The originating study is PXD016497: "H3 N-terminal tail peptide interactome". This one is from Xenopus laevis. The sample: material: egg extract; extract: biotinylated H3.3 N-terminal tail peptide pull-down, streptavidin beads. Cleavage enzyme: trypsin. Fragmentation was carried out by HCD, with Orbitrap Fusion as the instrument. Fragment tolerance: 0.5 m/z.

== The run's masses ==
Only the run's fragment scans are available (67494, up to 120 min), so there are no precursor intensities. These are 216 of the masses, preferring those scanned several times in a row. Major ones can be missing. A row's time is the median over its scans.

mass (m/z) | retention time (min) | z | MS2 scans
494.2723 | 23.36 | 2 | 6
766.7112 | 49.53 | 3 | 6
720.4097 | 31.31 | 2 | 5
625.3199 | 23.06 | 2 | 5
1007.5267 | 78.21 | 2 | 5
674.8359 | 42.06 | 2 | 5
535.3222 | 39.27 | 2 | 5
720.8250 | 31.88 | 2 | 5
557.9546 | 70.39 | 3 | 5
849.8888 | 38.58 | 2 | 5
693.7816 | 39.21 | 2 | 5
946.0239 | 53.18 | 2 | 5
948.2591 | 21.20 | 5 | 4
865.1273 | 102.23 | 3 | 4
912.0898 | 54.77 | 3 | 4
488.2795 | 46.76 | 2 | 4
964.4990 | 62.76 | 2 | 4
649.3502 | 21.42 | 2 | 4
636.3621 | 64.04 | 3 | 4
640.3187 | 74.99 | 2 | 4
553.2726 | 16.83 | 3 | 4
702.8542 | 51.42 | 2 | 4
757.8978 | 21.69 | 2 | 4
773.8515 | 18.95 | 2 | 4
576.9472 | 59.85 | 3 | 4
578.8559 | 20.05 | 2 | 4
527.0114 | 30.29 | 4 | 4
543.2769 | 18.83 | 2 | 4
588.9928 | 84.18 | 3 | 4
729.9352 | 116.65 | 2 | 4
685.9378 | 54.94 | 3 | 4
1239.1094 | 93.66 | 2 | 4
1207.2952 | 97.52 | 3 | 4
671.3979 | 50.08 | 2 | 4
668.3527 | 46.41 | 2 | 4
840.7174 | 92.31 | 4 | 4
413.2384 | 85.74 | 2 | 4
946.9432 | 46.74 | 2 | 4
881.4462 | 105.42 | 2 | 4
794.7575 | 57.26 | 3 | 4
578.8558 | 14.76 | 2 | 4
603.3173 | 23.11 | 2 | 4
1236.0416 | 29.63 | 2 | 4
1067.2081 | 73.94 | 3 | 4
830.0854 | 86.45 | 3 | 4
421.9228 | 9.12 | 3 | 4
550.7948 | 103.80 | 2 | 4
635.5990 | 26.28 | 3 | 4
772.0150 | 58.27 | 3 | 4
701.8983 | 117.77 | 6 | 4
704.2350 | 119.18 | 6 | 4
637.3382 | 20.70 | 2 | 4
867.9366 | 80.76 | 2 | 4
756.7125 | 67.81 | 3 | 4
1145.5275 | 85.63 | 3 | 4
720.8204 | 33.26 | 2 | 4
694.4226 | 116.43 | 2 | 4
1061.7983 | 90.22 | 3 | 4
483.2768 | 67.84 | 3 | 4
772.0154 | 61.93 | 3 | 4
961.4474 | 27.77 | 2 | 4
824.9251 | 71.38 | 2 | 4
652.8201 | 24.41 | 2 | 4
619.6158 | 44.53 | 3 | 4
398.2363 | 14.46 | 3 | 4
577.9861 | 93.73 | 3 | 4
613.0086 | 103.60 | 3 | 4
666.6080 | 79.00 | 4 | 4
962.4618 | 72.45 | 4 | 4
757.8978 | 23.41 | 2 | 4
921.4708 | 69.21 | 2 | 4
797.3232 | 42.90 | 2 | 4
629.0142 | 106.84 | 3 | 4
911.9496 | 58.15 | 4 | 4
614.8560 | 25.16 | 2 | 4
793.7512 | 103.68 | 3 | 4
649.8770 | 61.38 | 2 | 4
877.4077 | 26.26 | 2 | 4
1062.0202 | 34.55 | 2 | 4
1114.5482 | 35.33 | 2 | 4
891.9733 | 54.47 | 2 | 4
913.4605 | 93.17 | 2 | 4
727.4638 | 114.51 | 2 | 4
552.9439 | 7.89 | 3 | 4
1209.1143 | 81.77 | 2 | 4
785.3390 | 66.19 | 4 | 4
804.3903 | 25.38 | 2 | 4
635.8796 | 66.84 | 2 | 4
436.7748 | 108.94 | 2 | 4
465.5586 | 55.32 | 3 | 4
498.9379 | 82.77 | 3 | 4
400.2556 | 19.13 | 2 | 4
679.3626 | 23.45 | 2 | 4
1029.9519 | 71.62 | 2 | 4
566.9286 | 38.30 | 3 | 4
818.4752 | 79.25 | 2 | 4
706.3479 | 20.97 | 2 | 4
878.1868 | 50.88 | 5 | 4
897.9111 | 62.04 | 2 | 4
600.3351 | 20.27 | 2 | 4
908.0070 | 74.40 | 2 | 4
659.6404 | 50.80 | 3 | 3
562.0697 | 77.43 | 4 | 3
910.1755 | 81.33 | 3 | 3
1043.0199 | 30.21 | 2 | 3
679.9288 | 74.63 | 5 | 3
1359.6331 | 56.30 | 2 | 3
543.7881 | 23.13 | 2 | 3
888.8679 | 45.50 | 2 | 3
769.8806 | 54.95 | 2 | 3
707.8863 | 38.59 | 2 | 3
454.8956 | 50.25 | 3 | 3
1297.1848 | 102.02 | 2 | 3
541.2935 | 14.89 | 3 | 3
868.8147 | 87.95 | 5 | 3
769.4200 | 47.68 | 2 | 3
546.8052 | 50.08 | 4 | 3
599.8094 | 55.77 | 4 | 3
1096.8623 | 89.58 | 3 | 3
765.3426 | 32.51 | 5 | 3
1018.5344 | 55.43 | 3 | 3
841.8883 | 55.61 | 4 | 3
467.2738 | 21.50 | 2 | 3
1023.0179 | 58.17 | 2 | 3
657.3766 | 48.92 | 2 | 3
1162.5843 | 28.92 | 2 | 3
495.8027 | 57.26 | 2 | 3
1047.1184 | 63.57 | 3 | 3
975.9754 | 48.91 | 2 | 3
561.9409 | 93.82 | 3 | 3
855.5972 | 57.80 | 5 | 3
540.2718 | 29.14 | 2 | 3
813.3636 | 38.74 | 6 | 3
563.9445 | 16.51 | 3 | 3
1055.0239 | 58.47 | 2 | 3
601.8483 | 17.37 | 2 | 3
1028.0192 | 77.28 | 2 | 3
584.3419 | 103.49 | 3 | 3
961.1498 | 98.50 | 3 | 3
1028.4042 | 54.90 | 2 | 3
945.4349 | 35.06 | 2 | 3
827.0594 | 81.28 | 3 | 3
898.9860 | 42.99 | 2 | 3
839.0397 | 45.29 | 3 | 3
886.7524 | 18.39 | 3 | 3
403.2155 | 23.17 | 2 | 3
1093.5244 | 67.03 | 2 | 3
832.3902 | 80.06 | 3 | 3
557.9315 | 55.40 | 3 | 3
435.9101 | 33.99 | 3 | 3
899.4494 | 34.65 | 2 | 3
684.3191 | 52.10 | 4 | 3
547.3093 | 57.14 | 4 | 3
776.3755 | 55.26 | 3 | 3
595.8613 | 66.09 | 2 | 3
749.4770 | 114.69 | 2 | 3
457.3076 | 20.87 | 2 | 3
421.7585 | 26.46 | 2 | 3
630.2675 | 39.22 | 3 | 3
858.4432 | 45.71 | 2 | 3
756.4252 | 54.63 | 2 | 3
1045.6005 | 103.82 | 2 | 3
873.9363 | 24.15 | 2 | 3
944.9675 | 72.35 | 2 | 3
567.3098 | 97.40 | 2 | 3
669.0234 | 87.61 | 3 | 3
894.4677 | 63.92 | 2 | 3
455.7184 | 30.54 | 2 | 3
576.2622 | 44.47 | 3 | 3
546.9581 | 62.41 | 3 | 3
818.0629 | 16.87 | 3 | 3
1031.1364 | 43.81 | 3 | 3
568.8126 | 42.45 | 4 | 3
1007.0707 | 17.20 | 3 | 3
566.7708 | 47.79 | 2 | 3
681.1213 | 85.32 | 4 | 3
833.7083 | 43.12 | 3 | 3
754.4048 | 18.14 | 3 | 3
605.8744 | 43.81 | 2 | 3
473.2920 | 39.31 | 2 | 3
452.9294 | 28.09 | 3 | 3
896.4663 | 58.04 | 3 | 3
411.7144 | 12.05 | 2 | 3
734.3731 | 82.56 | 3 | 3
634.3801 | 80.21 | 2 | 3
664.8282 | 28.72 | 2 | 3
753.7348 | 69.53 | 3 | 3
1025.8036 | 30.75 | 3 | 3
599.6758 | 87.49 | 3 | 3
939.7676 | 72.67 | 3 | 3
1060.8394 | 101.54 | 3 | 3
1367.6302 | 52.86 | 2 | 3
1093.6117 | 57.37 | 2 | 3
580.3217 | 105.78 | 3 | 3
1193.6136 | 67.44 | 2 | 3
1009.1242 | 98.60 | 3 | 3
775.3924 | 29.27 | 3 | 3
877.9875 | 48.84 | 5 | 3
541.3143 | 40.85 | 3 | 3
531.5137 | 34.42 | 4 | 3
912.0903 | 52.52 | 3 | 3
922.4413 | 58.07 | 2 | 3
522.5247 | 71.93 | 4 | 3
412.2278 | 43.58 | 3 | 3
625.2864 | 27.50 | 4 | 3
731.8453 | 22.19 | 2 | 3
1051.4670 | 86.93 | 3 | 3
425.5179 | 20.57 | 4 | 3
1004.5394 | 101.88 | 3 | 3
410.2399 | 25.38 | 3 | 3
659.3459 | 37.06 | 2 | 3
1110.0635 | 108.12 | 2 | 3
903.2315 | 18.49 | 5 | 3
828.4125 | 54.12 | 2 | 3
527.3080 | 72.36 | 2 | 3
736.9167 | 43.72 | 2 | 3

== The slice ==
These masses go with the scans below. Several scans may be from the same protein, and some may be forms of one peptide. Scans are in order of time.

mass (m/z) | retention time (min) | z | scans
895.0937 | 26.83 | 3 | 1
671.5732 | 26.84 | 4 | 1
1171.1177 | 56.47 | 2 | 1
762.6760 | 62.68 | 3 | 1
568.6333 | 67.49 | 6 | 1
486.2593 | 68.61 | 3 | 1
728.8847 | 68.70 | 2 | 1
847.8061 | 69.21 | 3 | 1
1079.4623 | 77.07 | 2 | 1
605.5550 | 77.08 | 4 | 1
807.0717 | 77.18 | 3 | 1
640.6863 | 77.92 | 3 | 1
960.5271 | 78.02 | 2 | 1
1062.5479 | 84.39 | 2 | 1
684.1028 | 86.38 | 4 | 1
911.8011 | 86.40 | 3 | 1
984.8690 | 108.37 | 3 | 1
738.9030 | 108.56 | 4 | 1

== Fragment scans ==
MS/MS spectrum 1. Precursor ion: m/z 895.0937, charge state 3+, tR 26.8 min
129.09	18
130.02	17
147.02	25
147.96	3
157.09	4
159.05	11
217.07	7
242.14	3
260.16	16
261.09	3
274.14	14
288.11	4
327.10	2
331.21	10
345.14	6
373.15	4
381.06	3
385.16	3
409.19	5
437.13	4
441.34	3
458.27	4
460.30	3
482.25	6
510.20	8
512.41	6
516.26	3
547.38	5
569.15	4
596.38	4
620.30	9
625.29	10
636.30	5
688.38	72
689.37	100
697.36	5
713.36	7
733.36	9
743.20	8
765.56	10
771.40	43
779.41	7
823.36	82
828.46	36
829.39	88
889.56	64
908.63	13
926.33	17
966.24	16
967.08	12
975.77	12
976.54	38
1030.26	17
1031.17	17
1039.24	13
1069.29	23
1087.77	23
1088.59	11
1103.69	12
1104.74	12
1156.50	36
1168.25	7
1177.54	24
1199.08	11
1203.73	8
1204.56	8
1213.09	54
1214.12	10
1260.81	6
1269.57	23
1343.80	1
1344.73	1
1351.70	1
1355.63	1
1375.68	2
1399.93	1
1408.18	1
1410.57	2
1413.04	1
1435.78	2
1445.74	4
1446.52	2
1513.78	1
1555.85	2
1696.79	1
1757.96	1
Ions assigned: 147.02 = y1; 260.16 = y2; 331.21 = y3; 460.30 = y4; 547.38 = y5; 733.36 = y6; 908.63 = y17^2; 966.24 = y18^2; 1030.26 = y19^2; 1087.77 = y20^2; 1156.50 = y21^2; 771.40 = y21^3; 823.36 = y23^3; 217.07 = b2; 274.14 = b3; 373.15 = b4; 510.20 = b5; 625.29 = b6; 620.30 = b11^2; 697.36 = b13^2; 926.33 = b18^2; 975.77 = b19^2; 1069.29 = b20^2; 1269.57 = b24^2; 129.09 = y1-H2O; 242.14 = y2-H2O; 1375.68 = b13-H2O; 688.38 = b13-H2O^2; 1103.69 = b21-H2O^2; 1203.73 = b23-H2O^2; 345.14 = a4; 482.25 = a5; 159.05 = W immonium
Peptide call: TDGVHDKDNTRPGGNSAEVWSEAIK, probability 0.99
From: ATP-dependent RNA helicase DDX1 (ddx1, A2VD92)

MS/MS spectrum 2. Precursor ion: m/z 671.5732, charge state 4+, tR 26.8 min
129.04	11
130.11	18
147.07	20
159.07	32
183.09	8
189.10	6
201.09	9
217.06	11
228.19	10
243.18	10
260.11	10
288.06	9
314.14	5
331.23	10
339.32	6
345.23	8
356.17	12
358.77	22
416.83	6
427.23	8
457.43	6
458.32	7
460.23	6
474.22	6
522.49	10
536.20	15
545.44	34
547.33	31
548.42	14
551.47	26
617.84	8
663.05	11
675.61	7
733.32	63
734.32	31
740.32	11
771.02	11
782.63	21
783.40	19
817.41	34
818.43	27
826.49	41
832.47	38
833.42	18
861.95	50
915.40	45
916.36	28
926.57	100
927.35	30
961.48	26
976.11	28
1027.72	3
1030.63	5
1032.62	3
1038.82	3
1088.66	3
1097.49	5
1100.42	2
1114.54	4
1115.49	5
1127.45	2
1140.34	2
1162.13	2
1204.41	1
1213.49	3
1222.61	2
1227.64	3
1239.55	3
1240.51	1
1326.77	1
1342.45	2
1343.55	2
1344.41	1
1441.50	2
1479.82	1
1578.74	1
The same neutral mass as scan 1, in a different charge state and at about the same time. The peaks in common include that scan's b19^2, y1, y2, y3, y4, y5, y6 and y21^3.
Ions assigned: 147.07 = y1; 260.11 = y2; 331.23 = y3; 460.23 = y4; 547.33 = y5; 733.32 = y6; 832.47 = y7; 416.83 = y7^2; 961.48 = y8; 1032.62 = y9; 771.02 = y21^3; 217.06 = b2; 1239.55 = b11; 782.63 = b15^2; 522.49 = b15^3; 826.49 = b16^2; 861.95 = b17^2; 926.57 = b18^2; 976.11 = b19^2; 129.04 = y1-H2O; 130.11 = y1-NH3; 243.18 = y2-NH3; 314.14 = y3-NH3; 356.17 = b4-NH3; 1222.61 = b11-NH3; 189.10 = a2; 345.23 = a4; 551.47 = b16^3 or y10-H2O^2; 159.07 = W immonium; 548.42 = y5+i; 734.32 = y6+i; 833.42 = y7+i; 1240.51 = b11+i
Peptide call: TDGVHDKDNTRPGGNSAEVWSEAIK, probability 0.99
From: ATP-dependent RNA helicase DDX1 (ddx1, A2VD92)

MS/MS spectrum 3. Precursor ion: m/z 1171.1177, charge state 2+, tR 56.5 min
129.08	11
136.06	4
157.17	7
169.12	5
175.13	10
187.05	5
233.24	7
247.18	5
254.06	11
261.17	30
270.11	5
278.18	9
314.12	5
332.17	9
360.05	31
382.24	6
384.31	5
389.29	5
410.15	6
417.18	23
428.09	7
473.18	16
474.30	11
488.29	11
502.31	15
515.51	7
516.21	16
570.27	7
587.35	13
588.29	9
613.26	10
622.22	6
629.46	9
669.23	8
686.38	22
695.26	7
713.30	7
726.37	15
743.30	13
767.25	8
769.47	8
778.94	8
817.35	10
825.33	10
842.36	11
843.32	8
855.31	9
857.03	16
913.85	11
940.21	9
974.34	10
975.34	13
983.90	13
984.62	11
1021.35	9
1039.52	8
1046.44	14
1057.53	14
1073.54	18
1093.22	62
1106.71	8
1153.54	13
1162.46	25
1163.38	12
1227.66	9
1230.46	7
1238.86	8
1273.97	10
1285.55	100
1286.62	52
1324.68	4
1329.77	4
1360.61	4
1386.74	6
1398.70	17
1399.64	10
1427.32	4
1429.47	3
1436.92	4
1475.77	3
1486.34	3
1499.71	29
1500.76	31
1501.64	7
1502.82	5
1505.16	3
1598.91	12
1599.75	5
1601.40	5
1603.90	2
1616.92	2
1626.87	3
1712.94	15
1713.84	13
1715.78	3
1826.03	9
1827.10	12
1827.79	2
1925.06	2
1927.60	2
Ions assigned: 175.13 = y1; 1073.54 = y8; 1285.55 = y10; 1398.70 = y11; 1499.71 = y12; 1598.91 = y13; 1712.94 = y14; 857.03 = y14^2; 1826.03 = y15; 1925.06 = y16; 1093.22 = y18^2; 254.06 = b3; 417.18 = b4; 516.21 = b5; 629.46 = b6; 743.30 = b7; 842.36 = b8; 1153.54 = b11; 726.37 = b7-NH3; 825.33 = b8-NH3; 1039.52 = b10-NH3; 129.08 = a2; 389.29 = a4; 488.29 = a5; 136.06 = Y immonium; 1286.62 = y10+i; 1399.64 = y11+i; 1500.76 = y12+i; 1599.75 = y13+i; 1713.84 = y14+i; 1827.10 = y15+i
Peptide call: GVPYVINVTLPDEKQNYVHR, probability 0.99
From: ATP-dependent RNA helicase DDX1 (ddx1, A2VD92)

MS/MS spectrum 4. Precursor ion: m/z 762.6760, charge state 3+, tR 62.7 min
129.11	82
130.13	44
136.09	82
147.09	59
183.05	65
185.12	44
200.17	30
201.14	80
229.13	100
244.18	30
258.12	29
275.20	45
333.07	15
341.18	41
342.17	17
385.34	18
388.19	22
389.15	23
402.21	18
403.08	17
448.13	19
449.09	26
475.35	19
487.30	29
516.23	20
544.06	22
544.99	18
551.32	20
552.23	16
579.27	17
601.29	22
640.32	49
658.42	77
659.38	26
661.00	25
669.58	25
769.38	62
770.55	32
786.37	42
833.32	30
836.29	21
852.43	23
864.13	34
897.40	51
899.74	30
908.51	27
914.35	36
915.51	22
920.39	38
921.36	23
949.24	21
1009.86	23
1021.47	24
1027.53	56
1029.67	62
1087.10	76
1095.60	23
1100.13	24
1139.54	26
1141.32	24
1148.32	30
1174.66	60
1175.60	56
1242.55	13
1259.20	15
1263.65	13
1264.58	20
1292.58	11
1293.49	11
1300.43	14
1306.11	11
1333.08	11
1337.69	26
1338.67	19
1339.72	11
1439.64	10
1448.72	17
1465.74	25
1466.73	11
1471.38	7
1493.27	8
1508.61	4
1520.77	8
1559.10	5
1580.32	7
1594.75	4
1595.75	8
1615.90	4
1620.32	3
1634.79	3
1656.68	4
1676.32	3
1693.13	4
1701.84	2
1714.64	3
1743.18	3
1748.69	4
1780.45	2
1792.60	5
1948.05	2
Ions assigned: 147.09 = y1; 275.20 = y2; 487.30 = y4; 244.18 = y4^2; 601.29 = y6; 658.42 = y7; 786.37 = y8; 914.35 = y9; 1027.53 = y10; 1174.66 = y11; 1337.69 = y12; 669.58 = y12^2; 1465.74 = y13; 1594.75 = y14; 920.39 = y16^2; 1029.67 = y18^2; 1087.10 = y19^2; 229.13 = b2; 949.24 = b8; 475.35 = b8^2; 129.11 = y1-H2O; 258.12 = y2-NH3; 640.32 = y7-H2O; 769.38 = y8-NH3; 897.40 = y9-NH3; 1448.72 = y13-NH3; 544.06 = b5-NH3; 201.14 = a2; 579.27 = y11-NH3^2 or y11-H2O^2; 136.09 = Y immonium; 659.38 = y7+i; 770.55 = y8-NH3+i; 915.51 = y9+i; 1175.60 = y11+i; 1338.67 = y12+i; 1466.73 = y13+i
Peptide call: LDCDNMEQYFIQQGGGPDKK, probability 0.99
From: ATP-dependent RNA helicase DDX1 (ddx1, A2VD92)

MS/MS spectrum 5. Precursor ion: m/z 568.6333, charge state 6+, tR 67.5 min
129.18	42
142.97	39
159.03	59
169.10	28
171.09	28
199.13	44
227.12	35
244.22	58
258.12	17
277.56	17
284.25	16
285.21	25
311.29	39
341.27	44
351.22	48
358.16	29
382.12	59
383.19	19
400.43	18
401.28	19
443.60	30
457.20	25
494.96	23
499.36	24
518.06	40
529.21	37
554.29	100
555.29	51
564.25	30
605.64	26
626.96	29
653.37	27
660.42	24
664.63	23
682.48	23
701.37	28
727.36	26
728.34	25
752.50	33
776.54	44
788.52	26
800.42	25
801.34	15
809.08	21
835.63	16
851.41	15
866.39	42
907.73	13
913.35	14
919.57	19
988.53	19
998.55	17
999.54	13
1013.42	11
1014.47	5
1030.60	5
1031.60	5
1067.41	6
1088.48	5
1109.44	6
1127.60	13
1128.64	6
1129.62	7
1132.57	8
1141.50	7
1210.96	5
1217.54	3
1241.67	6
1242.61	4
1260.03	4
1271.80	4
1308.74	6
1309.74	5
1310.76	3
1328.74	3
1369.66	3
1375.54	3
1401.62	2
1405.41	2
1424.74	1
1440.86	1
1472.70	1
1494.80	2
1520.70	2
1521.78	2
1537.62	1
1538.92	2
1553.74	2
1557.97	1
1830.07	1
Ions assigned: 244.22 = y2; 358.16 = y3; 554.29 = y5; 277.56 = y5^2; 653.37 = y6; 752.50 = y7; 851.41 = y8; 988.53 = y9; 494.96 = y9^2; 776.54 = y14^2; 382.12 = b3; 529.21 = b4; 727.36 = b6; 913.35 = b7; 1127.60 = b9; 564.25 = b9^2; 835.63 = b14^2; 1141.50 = b20^2; 1308.74 = y12-NH3; 1109.44 = b9-H2O; 919.57 = b16-H2O^2; 227.12 = b2-H2O or y2-NH3; 457.20 = y4 or b7^2; 159.03 = W immonium; 383.19 = b3+i; 1128.64 = b9+i; 1309.74 = y12-NH3+i
Peptide call: IMHFPTWVDLKGEDSVPETVHHVVVPVNPK, probability 0.99
From: ATP-dependent RNA helicase DDX1 (ddx1, A2VD92)

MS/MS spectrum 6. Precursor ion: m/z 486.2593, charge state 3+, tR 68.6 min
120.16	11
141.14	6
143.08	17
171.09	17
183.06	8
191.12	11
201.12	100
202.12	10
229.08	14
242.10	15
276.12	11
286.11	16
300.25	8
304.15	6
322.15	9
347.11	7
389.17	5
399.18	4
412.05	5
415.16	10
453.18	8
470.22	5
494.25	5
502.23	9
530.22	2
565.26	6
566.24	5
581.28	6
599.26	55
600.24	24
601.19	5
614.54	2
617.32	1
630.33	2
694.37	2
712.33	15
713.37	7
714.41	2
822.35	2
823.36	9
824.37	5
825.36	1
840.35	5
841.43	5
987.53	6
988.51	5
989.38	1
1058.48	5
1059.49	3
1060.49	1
Ions assigned: 415.16 = y3; 502.23 = y4; 599.26 = y5; 712.33 = y6; 987.53 = y8; 494.25 = y8^2; 1058.48 = y9; 530.22 = y9^2; 229.08 = b2; 286.11 = b3; 399.18 = b4; 470.22 = b5; 617.32 = b6; 823.36 = y7-NH3; 201.12 = a2; 300.25 = y5^2 or b6-H2O^2; 120.16 = F immonium; 600.24 = y5+i; 713.37 = y6+i; 824.37 = y7-NH3+i; 1059.49 = y9+i
Peptide call: DLGLAFQIPSHMK, probability 0.99
From: ATP-dependent RNA helicase DDX1 (ddx1, A2VD92)

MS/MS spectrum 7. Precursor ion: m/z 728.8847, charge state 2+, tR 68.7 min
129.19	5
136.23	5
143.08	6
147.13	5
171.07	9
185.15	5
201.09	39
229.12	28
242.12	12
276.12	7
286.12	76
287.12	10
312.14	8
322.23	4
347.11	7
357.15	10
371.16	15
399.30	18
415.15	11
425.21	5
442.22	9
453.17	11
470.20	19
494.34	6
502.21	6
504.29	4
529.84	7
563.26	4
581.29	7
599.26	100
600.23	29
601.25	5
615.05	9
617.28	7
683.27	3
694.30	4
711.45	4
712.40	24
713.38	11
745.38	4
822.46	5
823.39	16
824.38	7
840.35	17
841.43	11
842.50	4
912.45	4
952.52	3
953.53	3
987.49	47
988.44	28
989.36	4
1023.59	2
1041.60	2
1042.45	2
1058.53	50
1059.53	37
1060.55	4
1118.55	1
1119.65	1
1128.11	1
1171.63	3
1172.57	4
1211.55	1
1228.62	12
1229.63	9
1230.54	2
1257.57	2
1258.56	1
The same neutral mass as scan 6, in a different charge state and at about the same time. Recurring here: scan 6's y3, y4, y5, y6, y8, y8^2, y9 and y9^2.
Ions assigned: 147.13 = y1; 415.15 = y3; 502.21 = y4; 599.26 = y5; 712.40 = y6; 357.15 = y6^2; 840.35 = y7; 987.49 = y8; 494.34 = y8^2; 1058.53 = y9; 529.84 = y9^2; 1171.63 = y10; 1228.62 = y11; 615.05 = y11^2; 229.12 = b2; 286.12 = b3; 399.30 = b4; 470.20 = b5; 617.28 = b6; 745.38 = b7; 581.29 = y5-H2O; 694.30 = y6-H2O; 822.46 = y7-H2O; 823.39 = y7-NH3; 453.17 = b5-NH3; 201.09 = a2; 371.16 = a4; 442.22 = a5; 600.23 = y5+i; 713.38 = y6+i; 824.38 = y7-NH3+i; 988.44 = y8+i; 1059.53 = y9+i; 1229.63 = y11+i
Peptide call: DLGLAFQIPSHMK, probability 0.99
From: ATP-dependent RNA helicase DDX1 (ddx1, A2VD92)

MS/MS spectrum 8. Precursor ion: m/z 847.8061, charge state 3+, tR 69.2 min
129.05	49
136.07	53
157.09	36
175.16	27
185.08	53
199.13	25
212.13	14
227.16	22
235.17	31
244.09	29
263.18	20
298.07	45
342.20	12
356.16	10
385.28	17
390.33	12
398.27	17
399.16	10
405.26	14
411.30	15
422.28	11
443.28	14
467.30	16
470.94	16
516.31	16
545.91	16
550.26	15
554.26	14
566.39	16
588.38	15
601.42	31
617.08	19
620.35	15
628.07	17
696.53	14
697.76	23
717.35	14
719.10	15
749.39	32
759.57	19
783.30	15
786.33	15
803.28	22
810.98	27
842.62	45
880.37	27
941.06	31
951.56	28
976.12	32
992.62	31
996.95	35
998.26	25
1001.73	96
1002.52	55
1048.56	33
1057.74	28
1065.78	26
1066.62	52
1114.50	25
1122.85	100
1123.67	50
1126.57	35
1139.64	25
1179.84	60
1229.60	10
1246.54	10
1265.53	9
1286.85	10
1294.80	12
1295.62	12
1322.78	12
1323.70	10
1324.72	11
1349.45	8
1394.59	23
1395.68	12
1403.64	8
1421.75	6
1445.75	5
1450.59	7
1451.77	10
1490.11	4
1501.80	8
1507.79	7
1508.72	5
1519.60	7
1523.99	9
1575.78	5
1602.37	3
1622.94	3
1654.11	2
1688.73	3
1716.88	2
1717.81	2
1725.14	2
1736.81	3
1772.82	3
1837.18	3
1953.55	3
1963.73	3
Ions assigned: 422.28 = y3; 550.26 = y4; 1001.73 = y17^2; 1122.85 = y19^2; 185.08 = b2; 298.07 = b3; 411.30 = b4; 880.37 = b8; 1322.78 = b12; 1450.59 = b13; 996.95 = b18^2; 129.05 = y1-H2O; 405.26 = y3-NH3; 588.38 = b11-H2O^2; 157.09 = a2; 717.35 = b13-NH3^2 or b13-H2O^2; 992.62 = y17-H2O^2 or b9-NH3; 1323.70 = b12+i
Peptide call: ALIIEPSRELAEQTLNNVKQFK, probability 0.75
From: ATP-dependent RNA helicase DDX1 (ddx1, A2VD92), if the peptide is right

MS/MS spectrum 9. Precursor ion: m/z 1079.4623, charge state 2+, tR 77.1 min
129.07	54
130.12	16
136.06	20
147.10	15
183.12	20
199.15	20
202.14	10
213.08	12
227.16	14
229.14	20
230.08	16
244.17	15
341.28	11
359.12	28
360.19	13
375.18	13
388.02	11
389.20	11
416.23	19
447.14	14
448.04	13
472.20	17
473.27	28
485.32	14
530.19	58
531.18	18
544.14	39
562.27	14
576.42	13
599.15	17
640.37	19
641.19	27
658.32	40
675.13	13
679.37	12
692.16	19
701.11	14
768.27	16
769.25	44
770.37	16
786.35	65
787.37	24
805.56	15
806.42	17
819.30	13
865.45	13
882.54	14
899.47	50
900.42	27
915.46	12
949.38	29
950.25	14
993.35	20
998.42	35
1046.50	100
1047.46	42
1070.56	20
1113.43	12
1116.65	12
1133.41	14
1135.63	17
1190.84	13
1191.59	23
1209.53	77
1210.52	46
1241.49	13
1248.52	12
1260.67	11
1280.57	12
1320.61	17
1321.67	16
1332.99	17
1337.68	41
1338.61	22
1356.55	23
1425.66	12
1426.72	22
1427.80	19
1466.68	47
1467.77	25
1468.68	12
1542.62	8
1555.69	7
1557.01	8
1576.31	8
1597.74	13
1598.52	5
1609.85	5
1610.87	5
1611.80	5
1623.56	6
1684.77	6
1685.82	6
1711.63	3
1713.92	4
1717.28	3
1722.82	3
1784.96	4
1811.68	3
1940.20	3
Against scan 4, the neutral mass is about 128.10 Da lighter. Shared peaks include scan 4's b2, b8 and y1. Moved by the same mass: that scan's y4 to 359.12 (y3 here), y6 to 473.27 (y5 here), y7 to 530.19 (y6 here), y8 to 658.32 (y7 here), y9 to 786.35 (y8 here).
Ions assigned: 147.10 = y1; 359.12 = y3; 416.23 = y4; 473.27 = y5; 530.19 = y6; 658.32 = y7; 786.35 = y8; 899.47 = y9; 1046.50 = y10; 1209.53 = y11; 1337.68 = y12; 1466.68 = y13; 1597.74 = y14; 1711.63 = y15; 229.14 = b2; 447.14 = b4; 692.16 = b6; 949.38 = b8; 129.07 = y1-H2O; 244.17 = y2-H2O; 640.37 = y7-H2O; 641.19 = y7-NH3; 768.27 = y8-H2O; 1191.59 = y11-H2O; 1320.61 = y12-NH3; 544.14 = b5-NH3; 675.13 = b6-NH3; 1241.49 = b10-H2O; 1611.80 = b13-NH3; 1070.56 = precursor-H2O^2; 136.06 = Y immonium; 531.18 = y6+i; 787.37 = y8+i; 900.42 = y9+i; 950.25 = b8+i; 1047.46 = y10+i; 1210.52 = y11+i; 1321.67 = y12-NH3+i; 1338.61 = y12+i; 1467.77 = y13+i
Peptide call: LDCDNMEQYFIQQGGGPDK, probability 0.99
From: ATP-dependent RNA helicase DDX1 (ddx1, A2VD92)

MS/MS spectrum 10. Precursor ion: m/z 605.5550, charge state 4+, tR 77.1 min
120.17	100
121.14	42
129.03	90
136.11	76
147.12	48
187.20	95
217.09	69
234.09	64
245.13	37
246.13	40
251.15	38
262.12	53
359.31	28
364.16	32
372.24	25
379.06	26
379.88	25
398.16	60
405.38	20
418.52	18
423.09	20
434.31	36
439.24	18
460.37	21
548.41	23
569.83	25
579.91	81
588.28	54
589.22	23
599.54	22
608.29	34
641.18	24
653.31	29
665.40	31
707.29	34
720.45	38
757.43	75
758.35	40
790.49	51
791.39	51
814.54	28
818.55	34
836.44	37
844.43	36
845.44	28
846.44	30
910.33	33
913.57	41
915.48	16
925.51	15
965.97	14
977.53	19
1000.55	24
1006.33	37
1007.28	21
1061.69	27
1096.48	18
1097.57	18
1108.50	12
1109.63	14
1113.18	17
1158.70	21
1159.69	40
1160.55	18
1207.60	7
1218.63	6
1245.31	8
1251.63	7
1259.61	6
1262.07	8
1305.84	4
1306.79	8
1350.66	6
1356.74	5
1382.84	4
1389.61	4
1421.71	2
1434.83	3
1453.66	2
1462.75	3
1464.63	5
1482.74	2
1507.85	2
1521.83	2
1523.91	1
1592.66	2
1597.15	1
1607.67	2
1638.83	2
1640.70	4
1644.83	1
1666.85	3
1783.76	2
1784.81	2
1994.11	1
Ions assigned: 147.12 = y1; 234.09 = y2; 836.44 = y8; 1061.69 = y10; 1158.70 = y11; 579.91 = y11^2; 1305.84 = y12; 653.31 = y12^2; 791.39 = y14^2; 977.53 = y17^2; 1006.33 = y18^2; 720.45 = y19^3; 262.12 = b2; 129.03 = y1-H2O; 245.13 = b2-NH3; 707.29 = b6-NH3; 1096.48 = b9-H2O; 1097.57 = b9-NH3; 418.52 = y4 or y8^2; 120.17 = F immonium
Peptide call: FNFGEEDFKFPPKDGFVALSK, probability 0.99
From: ATP-dependent RNA helicase DDX1 (ddx1, A2VD92)

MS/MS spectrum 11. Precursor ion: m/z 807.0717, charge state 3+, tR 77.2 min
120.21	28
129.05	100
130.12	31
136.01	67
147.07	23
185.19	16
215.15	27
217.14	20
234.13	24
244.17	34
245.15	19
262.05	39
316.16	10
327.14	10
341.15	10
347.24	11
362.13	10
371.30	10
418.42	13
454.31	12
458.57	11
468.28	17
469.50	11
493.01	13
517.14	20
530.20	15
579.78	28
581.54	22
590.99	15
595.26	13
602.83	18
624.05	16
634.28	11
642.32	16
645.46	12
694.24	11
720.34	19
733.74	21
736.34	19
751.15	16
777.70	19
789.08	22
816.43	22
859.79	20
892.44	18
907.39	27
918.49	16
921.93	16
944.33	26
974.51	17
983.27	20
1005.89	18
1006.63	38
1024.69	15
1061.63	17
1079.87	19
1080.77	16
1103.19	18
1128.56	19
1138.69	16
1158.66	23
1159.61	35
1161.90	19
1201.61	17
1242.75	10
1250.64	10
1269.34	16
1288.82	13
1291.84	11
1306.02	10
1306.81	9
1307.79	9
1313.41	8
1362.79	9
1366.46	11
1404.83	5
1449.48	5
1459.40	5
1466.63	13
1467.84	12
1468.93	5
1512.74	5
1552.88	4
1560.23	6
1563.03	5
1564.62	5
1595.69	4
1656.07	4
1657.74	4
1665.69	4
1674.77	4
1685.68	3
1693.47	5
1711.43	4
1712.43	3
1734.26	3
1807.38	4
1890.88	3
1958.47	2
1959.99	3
Same neutral mass as scan 10, at another charge and at about the same time. Shared peaks include scan 10's b2, y1, y2, y10, y11, y11^2 and y18^2.
Ions assigned: 147.07 = y1; 234.13 = y2; 347.24 = y3; 1061.63 = y10; 1158.66 = y11; 579.78 = y11^2; 1005.89 = y18^2; 1079.87 = y19^2; 262.05 = b2; 595.26 = b5; 129.05 = y1-H2O; 244.17 = b2-H2O
Peptide call: FNFGEEDFKFPPKDGFVALSK, probability 0.99
From: ATP-dependent RNA helicase DDX1 (ddx1, A2VD92)

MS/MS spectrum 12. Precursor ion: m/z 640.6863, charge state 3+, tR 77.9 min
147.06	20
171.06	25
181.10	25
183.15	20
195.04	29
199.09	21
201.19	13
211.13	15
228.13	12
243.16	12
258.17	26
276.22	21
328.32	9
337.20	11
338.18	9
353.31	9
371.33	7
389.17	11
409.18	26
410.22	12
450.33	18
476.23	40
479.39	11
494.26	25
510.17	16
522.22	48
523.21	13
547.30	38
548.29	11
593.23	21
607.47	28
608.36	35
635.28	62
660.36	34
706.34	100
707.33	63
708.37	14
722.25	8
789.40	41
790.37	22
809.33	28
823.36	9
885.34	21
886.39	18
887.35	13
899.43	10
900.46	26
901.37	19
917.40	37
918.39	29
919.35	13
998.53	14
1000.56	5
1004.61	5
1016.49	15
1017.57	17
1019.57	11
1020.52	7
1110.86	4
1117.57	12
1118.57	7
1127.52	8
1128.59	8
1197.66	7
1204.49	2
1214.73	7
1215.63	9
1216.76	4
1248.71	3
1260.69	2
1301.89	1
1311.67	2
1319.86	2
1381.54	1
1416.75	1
Ions assigned: 147.06 = y1; 389.17 = y3; 476.23 = y4; 547.30 = y5; 660.36 = y6; 789.40 = y7; 917.40 = y8; 1016.49 = y9; 1117.57 = y10; 1214.73 = y11; 195.04 = b2; 409.18 = b4; 522.22 = b5; 635.28 = b6; 706.34 = b7; 1260.69 = b12; 823.36 = b16^2; 371.33 = y3-H2O; 899.43 = y8-H2O; 900.46 = y8-NH3; 998.53 = y9-H2O; 1197.66 = y11-NH3; 494.26 = a5; 523.21 = b5+i; 548.29 = y5+i; 790.37 = y7+i; 901.37 = y8-NH3+i; 1118.57 = y10+i
Peptide call: GHVDILAPTVQELASLEK, probability 0.99
From: ATP-dependent RNA helicase DDX1 (ddx1, A2VD92)

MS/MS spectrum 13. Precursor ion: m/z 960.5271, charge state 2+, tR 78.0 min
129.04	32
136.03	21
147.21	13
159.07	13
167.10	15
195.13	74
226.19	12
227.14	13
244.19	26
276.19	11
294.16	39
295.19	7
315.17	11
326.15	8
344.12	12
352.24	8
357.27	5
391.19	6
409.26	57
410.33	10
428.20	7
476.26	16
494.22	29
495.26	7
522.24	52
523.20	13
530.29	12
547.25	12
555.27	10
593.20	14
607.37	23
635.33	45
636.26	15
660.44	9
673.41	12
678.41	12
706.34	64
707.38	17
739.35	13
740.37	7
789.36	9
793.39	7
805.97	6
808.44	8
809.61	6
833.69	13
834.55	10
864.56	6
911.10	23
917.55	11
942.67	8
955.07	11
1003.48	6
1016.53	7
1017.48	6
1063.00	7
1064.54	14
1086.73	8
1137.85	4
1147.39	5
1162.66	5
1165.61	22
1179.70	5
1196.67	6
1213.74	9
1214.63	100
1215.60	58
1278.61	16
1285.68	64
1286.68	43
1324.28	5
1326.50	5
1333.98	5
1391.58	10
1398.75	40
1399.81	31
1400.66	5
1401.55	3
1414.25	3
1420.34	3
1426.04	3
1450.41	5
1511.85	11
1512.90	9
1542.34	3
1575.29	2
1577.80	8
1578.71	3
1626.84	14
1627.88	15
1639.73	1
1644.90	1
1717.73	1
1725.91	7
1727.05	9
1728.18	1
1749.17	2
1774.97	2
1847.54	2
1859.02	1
The same neutral mass as scan 12, at another charge and at about the same time. Shared peaks include that scan's y1, y4, y5, y6, y7, y8, y9 and y11.
Ions assigned: 147.21 = y1; 476.26 = y4; 547.25 = y5; 660.44 = y6; 789.36 = y7; 917.55 = y8; 1016.53 = y9; 1214.63 = y11; 1285.68 = y12; 1398.75 = y13; 1511.85 = y14; 1626.84 = y15; 1725.91 = y16; 195.13 = b2; 294.16 = b3; 409.26 = b4; 522.24 = b5; 635.33 = b6; 706.34 = b7; 1003.48 = b10; 1644.90 = b16; 129.04 = y1-H2O; 530.29 = y5-NH3; 1196.67 = y11-H2O; 391.19 = b4-H2O; 1627.88 = b16-NH3; 167.10 = a2; 494.22 = a5; 607.37 = a6; 678.41 = a7; 276.19 = y2 or b3-H2O; 410.33 = b4+i; 523.20 = b5+i; 636.26 = b6+i; 707.38 = b7+i; 1215.60 = y11+i; 1286.68 = y12+i; 1399.81 = y13+i; 1512.90 = y14+i
Peptide call: GHVDILAPTVQELASLEK, probability 0.99
From: ATP-dependent RNA helicase DDX1 (ddx1, A2VD92)

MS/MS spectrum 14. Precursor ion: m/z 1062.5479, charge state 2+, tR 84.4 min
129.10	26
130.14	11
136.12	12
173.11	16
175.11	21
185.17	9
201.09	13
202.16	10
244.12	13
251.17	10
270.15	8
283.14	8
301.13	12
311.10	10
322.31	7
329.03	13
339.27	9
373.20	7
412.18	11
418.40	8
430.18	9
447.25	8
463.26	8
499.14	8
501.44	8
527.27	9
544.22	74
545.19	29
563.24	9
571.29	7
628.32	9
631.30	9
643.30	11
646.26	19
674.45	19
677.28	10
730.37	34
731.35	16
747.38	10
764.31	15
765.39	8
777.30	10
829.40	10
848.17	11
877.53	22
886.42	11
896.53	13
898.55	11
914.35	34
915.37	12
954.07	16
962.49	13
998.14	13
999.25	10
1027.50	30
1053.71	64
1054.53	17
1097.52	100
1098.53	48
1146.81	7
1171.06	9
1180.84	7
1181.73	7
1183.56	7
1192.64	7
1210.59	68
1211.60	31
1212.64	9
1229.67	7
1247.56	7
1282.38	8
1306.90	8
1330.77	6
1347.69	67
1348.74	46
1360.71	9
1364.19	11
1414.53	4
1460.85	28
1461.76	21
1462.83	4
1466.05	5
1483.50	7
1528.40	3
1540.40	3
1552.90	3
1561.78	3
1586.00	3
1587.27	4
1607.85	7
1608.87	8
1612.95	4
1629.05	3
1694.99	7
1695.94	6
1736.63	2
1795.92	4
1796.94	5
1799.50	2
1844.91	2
Ions assigned: 175.11 = y1; 322.31 = y2; 563.24 = y4; 677.28 = y5; 764.31 = y6; 877.53 = y7; 1097.52 = y9; 1210.59 = y10; 1347.69 = y11; 674.45 = y11^2; 1460.85 = y12; 1607.85 = y13; 1694.99 = y14; 848.17 = y14^2; 1795.92 = y15; 898.55 = y15^2; 962.49 = y16^2; 998.14 = y17^2; 201.09 = b2; 329.03 = b3; 430.18 = b4; 777.30 = b7; 914.35 = b8; 1027.50 = b9; 1247.56 = b11; 1360.71 = b12; 1561.78 = b14; 747.38 = y6-NH3; 1192.64 = y10-H2O; 1330.77 = y11-NH3; 311.10 = b3-H2O; 412.18 = b4-H2O; 499.14 = b5-H2O; 646.26 = b6-H2O; 896.53 = b8-H2O; 1229.67 = b11-H2O; 173.11 = a2; 301.13 = a3; 886.42 = a8; 1053.71 = precursor-H2O^2; 136.12 = Y immonium; 765.39 = y6+i; 915.37 = b8+i; 1098.53 = y9+i; 1211.60 = y10+i; 1348.74 = y11+i; 1461.76 = y12+i; 1608.87 = y13+i; 1695.94 = y14+i; 1796.94 = y15+i
Peptide call: EAQTSFLHLGYLSNQLFR, probability 0.99
From: ATP-dependent RNA helicase DDX1 (ddx1, A2VD92)

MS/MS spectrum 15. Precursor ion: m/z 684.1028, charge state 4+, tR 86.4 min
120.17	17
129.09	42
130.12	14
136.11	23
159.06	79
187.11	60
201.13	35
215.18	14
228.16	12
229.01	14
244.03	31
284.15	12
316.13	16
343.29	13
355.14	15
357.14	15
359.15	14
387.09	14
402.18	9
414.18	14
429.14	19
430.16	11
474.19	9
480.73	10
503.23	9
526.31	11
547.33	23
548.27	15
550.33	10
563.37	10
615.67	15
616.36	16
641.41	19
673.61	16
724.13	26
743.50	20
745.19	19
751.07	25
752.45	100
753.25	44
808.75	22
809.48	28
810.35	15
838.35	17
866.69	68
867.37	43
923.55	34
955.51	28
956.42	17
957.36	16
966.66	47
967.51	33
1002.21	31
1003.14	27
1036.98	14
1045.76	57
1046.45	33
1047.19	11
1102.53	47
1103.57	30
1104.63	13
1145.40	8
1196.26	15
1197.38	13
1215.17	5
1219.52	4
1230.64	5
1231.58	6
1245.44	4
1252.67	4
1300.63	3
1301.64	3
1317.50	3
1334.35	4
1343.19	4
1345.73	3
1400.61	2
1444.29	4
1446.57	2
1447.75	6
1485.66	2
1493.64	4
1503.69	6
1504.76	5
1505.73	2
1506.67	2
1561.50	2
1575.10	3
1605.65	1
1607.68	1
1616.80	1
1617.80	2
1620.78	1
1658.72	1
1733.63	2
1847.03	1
Ions assigned: 547.33 = y6; 955.51 = y10; 1102.53 = y11; 1345.73 = y13; 673.61 = y13^2; 1446.57 = y14; 724.13 = y14^2; 1616.80 = y16; 808.75 = y16^2; 866.69 = y17^2; 966.66 = y19^2; 1002.21 = y20^2; 1045.76 = y21^2; 1196.26 = y24^2; 1317.50 = y26^2; 402.18 = a4; 503.23 = a5; 129.09 = a2 or y1-H2O; 743.50 = b15-H2O^2 or y15-H2O^2; 752.45 = y15^2 or b15^2; 1036.98 = y21-NH3^2 or y21-H2O^2; 120.17 = F immonium; 159.06 = W immonium; 956.42 = y10+i; 1103.57 = y11+i
Peptide call: VGWSTLSASLDLGTDKFGFGFGGTGKK, probability 0.99
From: ATP-dependent RNA helicase DDX1 (ddx1, A2VD92)

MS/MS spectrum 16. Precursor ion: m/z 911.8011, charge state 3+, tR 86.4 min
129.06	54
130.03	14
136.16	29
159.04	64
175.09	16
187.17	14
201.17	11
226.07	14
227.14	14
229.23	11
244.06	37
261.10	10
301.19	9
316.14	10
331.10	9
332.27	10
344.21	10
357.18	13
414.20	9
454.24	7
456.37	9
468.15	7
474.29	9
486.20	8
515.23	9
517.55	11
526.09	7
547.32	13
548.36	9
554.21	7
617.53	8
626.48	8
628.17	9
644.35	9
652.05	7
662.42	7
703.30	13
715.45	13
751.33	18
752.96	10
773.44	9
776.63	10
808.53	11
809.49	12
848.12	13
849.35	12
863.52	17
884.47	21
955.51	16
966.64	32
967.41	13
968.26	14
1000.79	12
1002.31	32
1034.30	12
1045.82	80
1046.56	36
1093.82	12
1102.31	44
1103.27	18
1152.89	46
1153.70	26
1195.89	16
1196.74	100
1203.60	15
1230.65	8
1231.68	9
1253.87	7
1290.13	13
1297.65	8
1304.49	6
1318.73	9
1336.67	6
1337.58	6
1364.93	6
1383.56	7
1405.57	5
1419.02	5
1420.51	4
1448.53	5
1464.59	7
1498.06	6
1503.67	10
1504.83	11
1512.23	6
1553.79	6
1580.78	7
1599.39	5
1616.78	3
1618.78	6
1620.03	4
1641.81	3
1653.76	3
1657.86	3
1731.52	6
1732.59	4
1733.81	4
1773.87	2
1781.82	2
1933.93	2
The same neutral mass as scan 15, at another charge and at about the same time. The peaks in common include that scan's y6, y10, y16, y19^2, y21^2 and y24^2.
Ions assigned: 332.27 = y3; 547.32 = y6; 751.33 = y8; 955.51 = y10; 1616.78 = y16; 966.64 = y19^2; 1045.82 = y21^2; 1152.89 = y23^2; 1195.89 = y24^2; 1093.82 = b21^2; 703.30 = a7; 129.06 = a2 or y1-H2O; 644.35 = b13^2 or b6; 1002.31 = b10 or y20^2; 1102.31 = y11 or y22^2; 1230.65 = y12 or b12; 1503.67 = y15 or b15; 159.04 = W immonium
Peptide call: VGWSTLSASLDLGTDKFGFGFGGTGKK, probability 0.99
From: ATP-dependent RNA helicase DDX1 (ddx1, A2VD92)

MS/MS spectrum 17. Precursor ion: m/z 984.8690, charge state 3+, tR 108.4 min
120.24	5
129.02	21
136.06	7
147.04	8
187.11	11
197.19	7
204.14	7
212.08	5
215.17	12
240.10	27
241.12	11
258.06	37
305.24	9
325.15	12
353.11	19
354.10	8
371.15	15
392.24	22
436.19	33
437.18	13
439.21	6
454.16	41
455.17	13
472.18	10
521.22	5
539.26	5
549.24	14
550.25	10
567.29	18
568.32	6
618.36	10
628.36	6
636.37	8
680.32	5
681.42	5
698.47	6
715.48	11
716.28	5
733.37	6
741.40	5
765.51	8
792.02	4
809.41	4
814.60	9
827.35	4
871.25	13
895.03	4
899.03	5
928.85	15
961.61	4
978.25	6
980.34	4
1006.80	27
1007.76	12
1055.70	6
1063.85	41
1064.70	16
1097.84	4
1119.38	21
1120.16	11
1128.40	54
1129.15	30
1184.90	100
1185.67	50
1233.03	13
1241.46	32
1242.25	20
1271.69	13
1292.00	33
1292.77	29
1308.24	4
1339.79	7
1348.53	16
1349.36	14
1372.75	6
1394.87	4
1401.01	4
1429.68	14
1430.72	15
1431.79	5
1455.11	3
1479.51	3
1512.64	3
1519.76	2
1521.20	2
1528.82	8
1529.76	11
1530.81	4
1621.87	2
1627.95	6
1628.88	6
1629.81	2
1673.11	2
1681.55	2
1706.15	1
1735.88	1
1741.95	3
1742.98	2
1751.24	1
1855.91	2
Ions assigned: 147.04 = y1; 204.14 = y2; 305.24 = y3; 392.24 = y4; 618.36 = y6; 733.37 = y7; 961.61 = y9; 1271.69 = y12; 636.37 = y12^2; 1372.75 = y13; 1429.68 = y14; 715.48 = y14^2; 1528.82 = y15; 1627.95 = y16; 814.60 = y16^2; 871.25 = y17^2; 1855.91 = y18; 928.85 = y18^2; 978.25 = y19^2; 1006.80 = y20^2; 1063.85 = y21^2; 1128.40 = y22^2; 1184.90 = y23^2; 1241.46 = y24^2; 1292.00 = y25^2; 1348.53 = y26^2; 258.06 = b2; 371.15 = b3; 472.18 = b4; 698.47 = b6; 827.35 = b7; 549.24 = b10^2; 129.02 = y1-H2O; 187.11 = y2-NH3; 240.10 = b2-H2O; 353.11 = b3-H2O; 454.16 = b4-H2O; 567.29 = b5-H2O; 680.32 = b6-H2O; 681.42 = b6-NH3; 809.41 = b7-H2O; 980.34 = b9-H2O; 1394.87 = b27-H2O^2; 455.17 = b4-H2O+i; 1430.72 = y14+i; 1628.88 = y16+i
Peptide call: EQLTILENGVDIVVGTPGRIDDLISTGK, probability 0.99
From: ATP-dependent RNA helicase DDX1 (ddx1, A2VD92)

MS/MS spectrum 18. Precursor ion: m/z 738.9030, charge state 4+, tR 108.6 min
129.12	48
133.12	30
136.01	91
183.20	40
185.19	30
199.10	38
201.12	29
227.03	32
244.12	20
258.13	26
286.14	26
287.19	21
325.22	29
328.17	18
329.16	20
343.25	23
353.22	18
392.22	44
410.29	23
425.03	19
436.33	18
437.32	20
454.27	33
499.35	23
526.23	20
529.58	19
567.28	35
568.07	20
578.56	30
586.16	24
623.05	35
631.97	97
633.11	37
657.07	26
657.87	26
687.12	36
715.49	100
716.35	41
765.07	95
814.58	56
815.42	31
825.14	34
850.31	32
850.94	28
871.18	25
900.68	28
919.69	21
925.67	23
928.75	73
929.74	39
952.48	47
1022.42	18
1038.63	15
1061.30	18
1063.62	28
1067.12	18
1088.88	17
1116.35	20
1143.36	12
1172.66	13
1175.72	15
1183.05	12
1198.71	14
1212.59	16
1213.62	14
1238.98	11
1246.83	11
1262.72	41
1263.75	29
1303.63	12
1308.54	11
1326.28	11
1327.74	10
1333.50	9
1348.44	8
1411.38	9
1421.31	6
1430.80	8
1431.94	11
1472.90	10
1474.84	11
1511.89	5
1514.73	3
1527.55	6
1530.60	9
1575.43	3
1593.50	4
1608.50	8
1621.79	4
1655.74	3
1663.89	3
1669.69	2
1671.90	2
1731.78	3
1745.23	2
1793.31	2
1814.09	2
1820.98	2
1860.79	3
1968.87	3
The same neutral mass as scan 17, in a different charge state and at about the same time. Shared peaks include that scan's b2, y4, y14^2, y16^2, y17^2, y18^2, y21^2 and y26^2.
Ions assigned: 392.22 = y4; 425.03 = y8^2; 687.12 = y13^2; 715.49 = y14^2; 765.07 = y15^2; 814.58 = y16^2; 871.18 = y17^2; 928.75 = y18^2; 1063.62 = y21^2; 1348.44 = y26^2; 258.13 = b2; 1212.59 = b11; 129.12 = y1-H2O; 1511.89 = y15-NH3; 919.69 = y18-H2O^2; 1175.72 = y23-H2O^2; 353.22 = b3-H2O; 454.27 = b4-H2O; 567.28 = b5-H2O; 1663.89 = b16-H2O; 343.25 = a3; 1213.62 = b11+i
Peptide call: EQLTILENGVDIVVGTPGRIDDLISTGK, probability 0.90
From: ATP-dependent RNA helicase DDX1 (ddx1, A2VD92)

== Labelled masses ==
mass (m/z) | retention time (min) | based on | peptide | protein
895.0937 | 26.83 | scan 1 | TDGVHDKDNTRPGGNSAEVWSEAIK | ddx1
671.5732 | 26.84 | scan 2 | TDGVHDKDNTRPGGNSAEVWSEAIK | ddx1
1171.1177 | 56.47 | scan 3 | GVPYVINVTLPDEKQNYVHR | ddx1
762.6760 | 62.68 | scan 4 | LDCDNMEQYFIQQGGGPDKK | ddx1
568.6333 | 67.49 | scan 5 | IMHFPTWVDLKGEDSVPETVHHVVVPVNPK | ddx1
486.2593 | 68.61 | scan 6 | DLGLAFQIPSHMK | ddx1
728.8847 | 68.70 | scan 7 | DLGLAFQIPSHMK | ddx1
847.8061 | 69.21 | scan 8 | ALIIEPSRELAEQTLNNVKQFK (uncertain) | ddx1, if the peptide is right
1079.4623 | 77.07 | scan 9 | LDCDNMEQYFIQQGGGPDK | ddx1
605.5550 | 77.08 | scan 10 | FNFGEEDFKFPPKDGFVALSK | ddx1
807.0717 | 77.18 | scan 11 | FNFGEEDFKFPPKDGFVALSK | ddx1
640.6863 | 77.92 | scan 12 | GHVDILAPTVQELASLEK | ddx1
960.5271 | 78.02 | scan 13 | GHVDILAPTVQELASLEK | ddx1
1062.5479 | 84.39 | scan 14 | EAQTSFLHLGYLSNQLFR | ddx1
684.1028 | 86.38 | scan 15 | VGWSTLSASLDLGTDKFGFGFGGTGKK | ddx1
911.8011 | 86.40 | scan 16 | VGWSTLSASLDLGTDKFGFGFGGTGKK | ddx1
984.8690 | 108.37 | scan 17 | EQLTILENGVDIVVGTPGRIDDLISTGK | ddx1
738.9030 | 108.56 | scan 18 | EQLTILENGVDIVVGTPGRIDDLISTGK | ddx1

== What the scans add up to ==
- Scans 1, 2, 3, 4, 5, 6, 7, 9, 10, 11, 12, 13, 14, 15, 16, 17 and 18: 11 peptides of ATP-dependent RNA helicase DDX1 (ddx1, A2VD92). These scans cover residues 147-173, 211-223, 240-260, 331-358, 422-451, 466-490, 517-536, 583-602 and 703-738 of its 740 residues. Scan 8 may belong here too.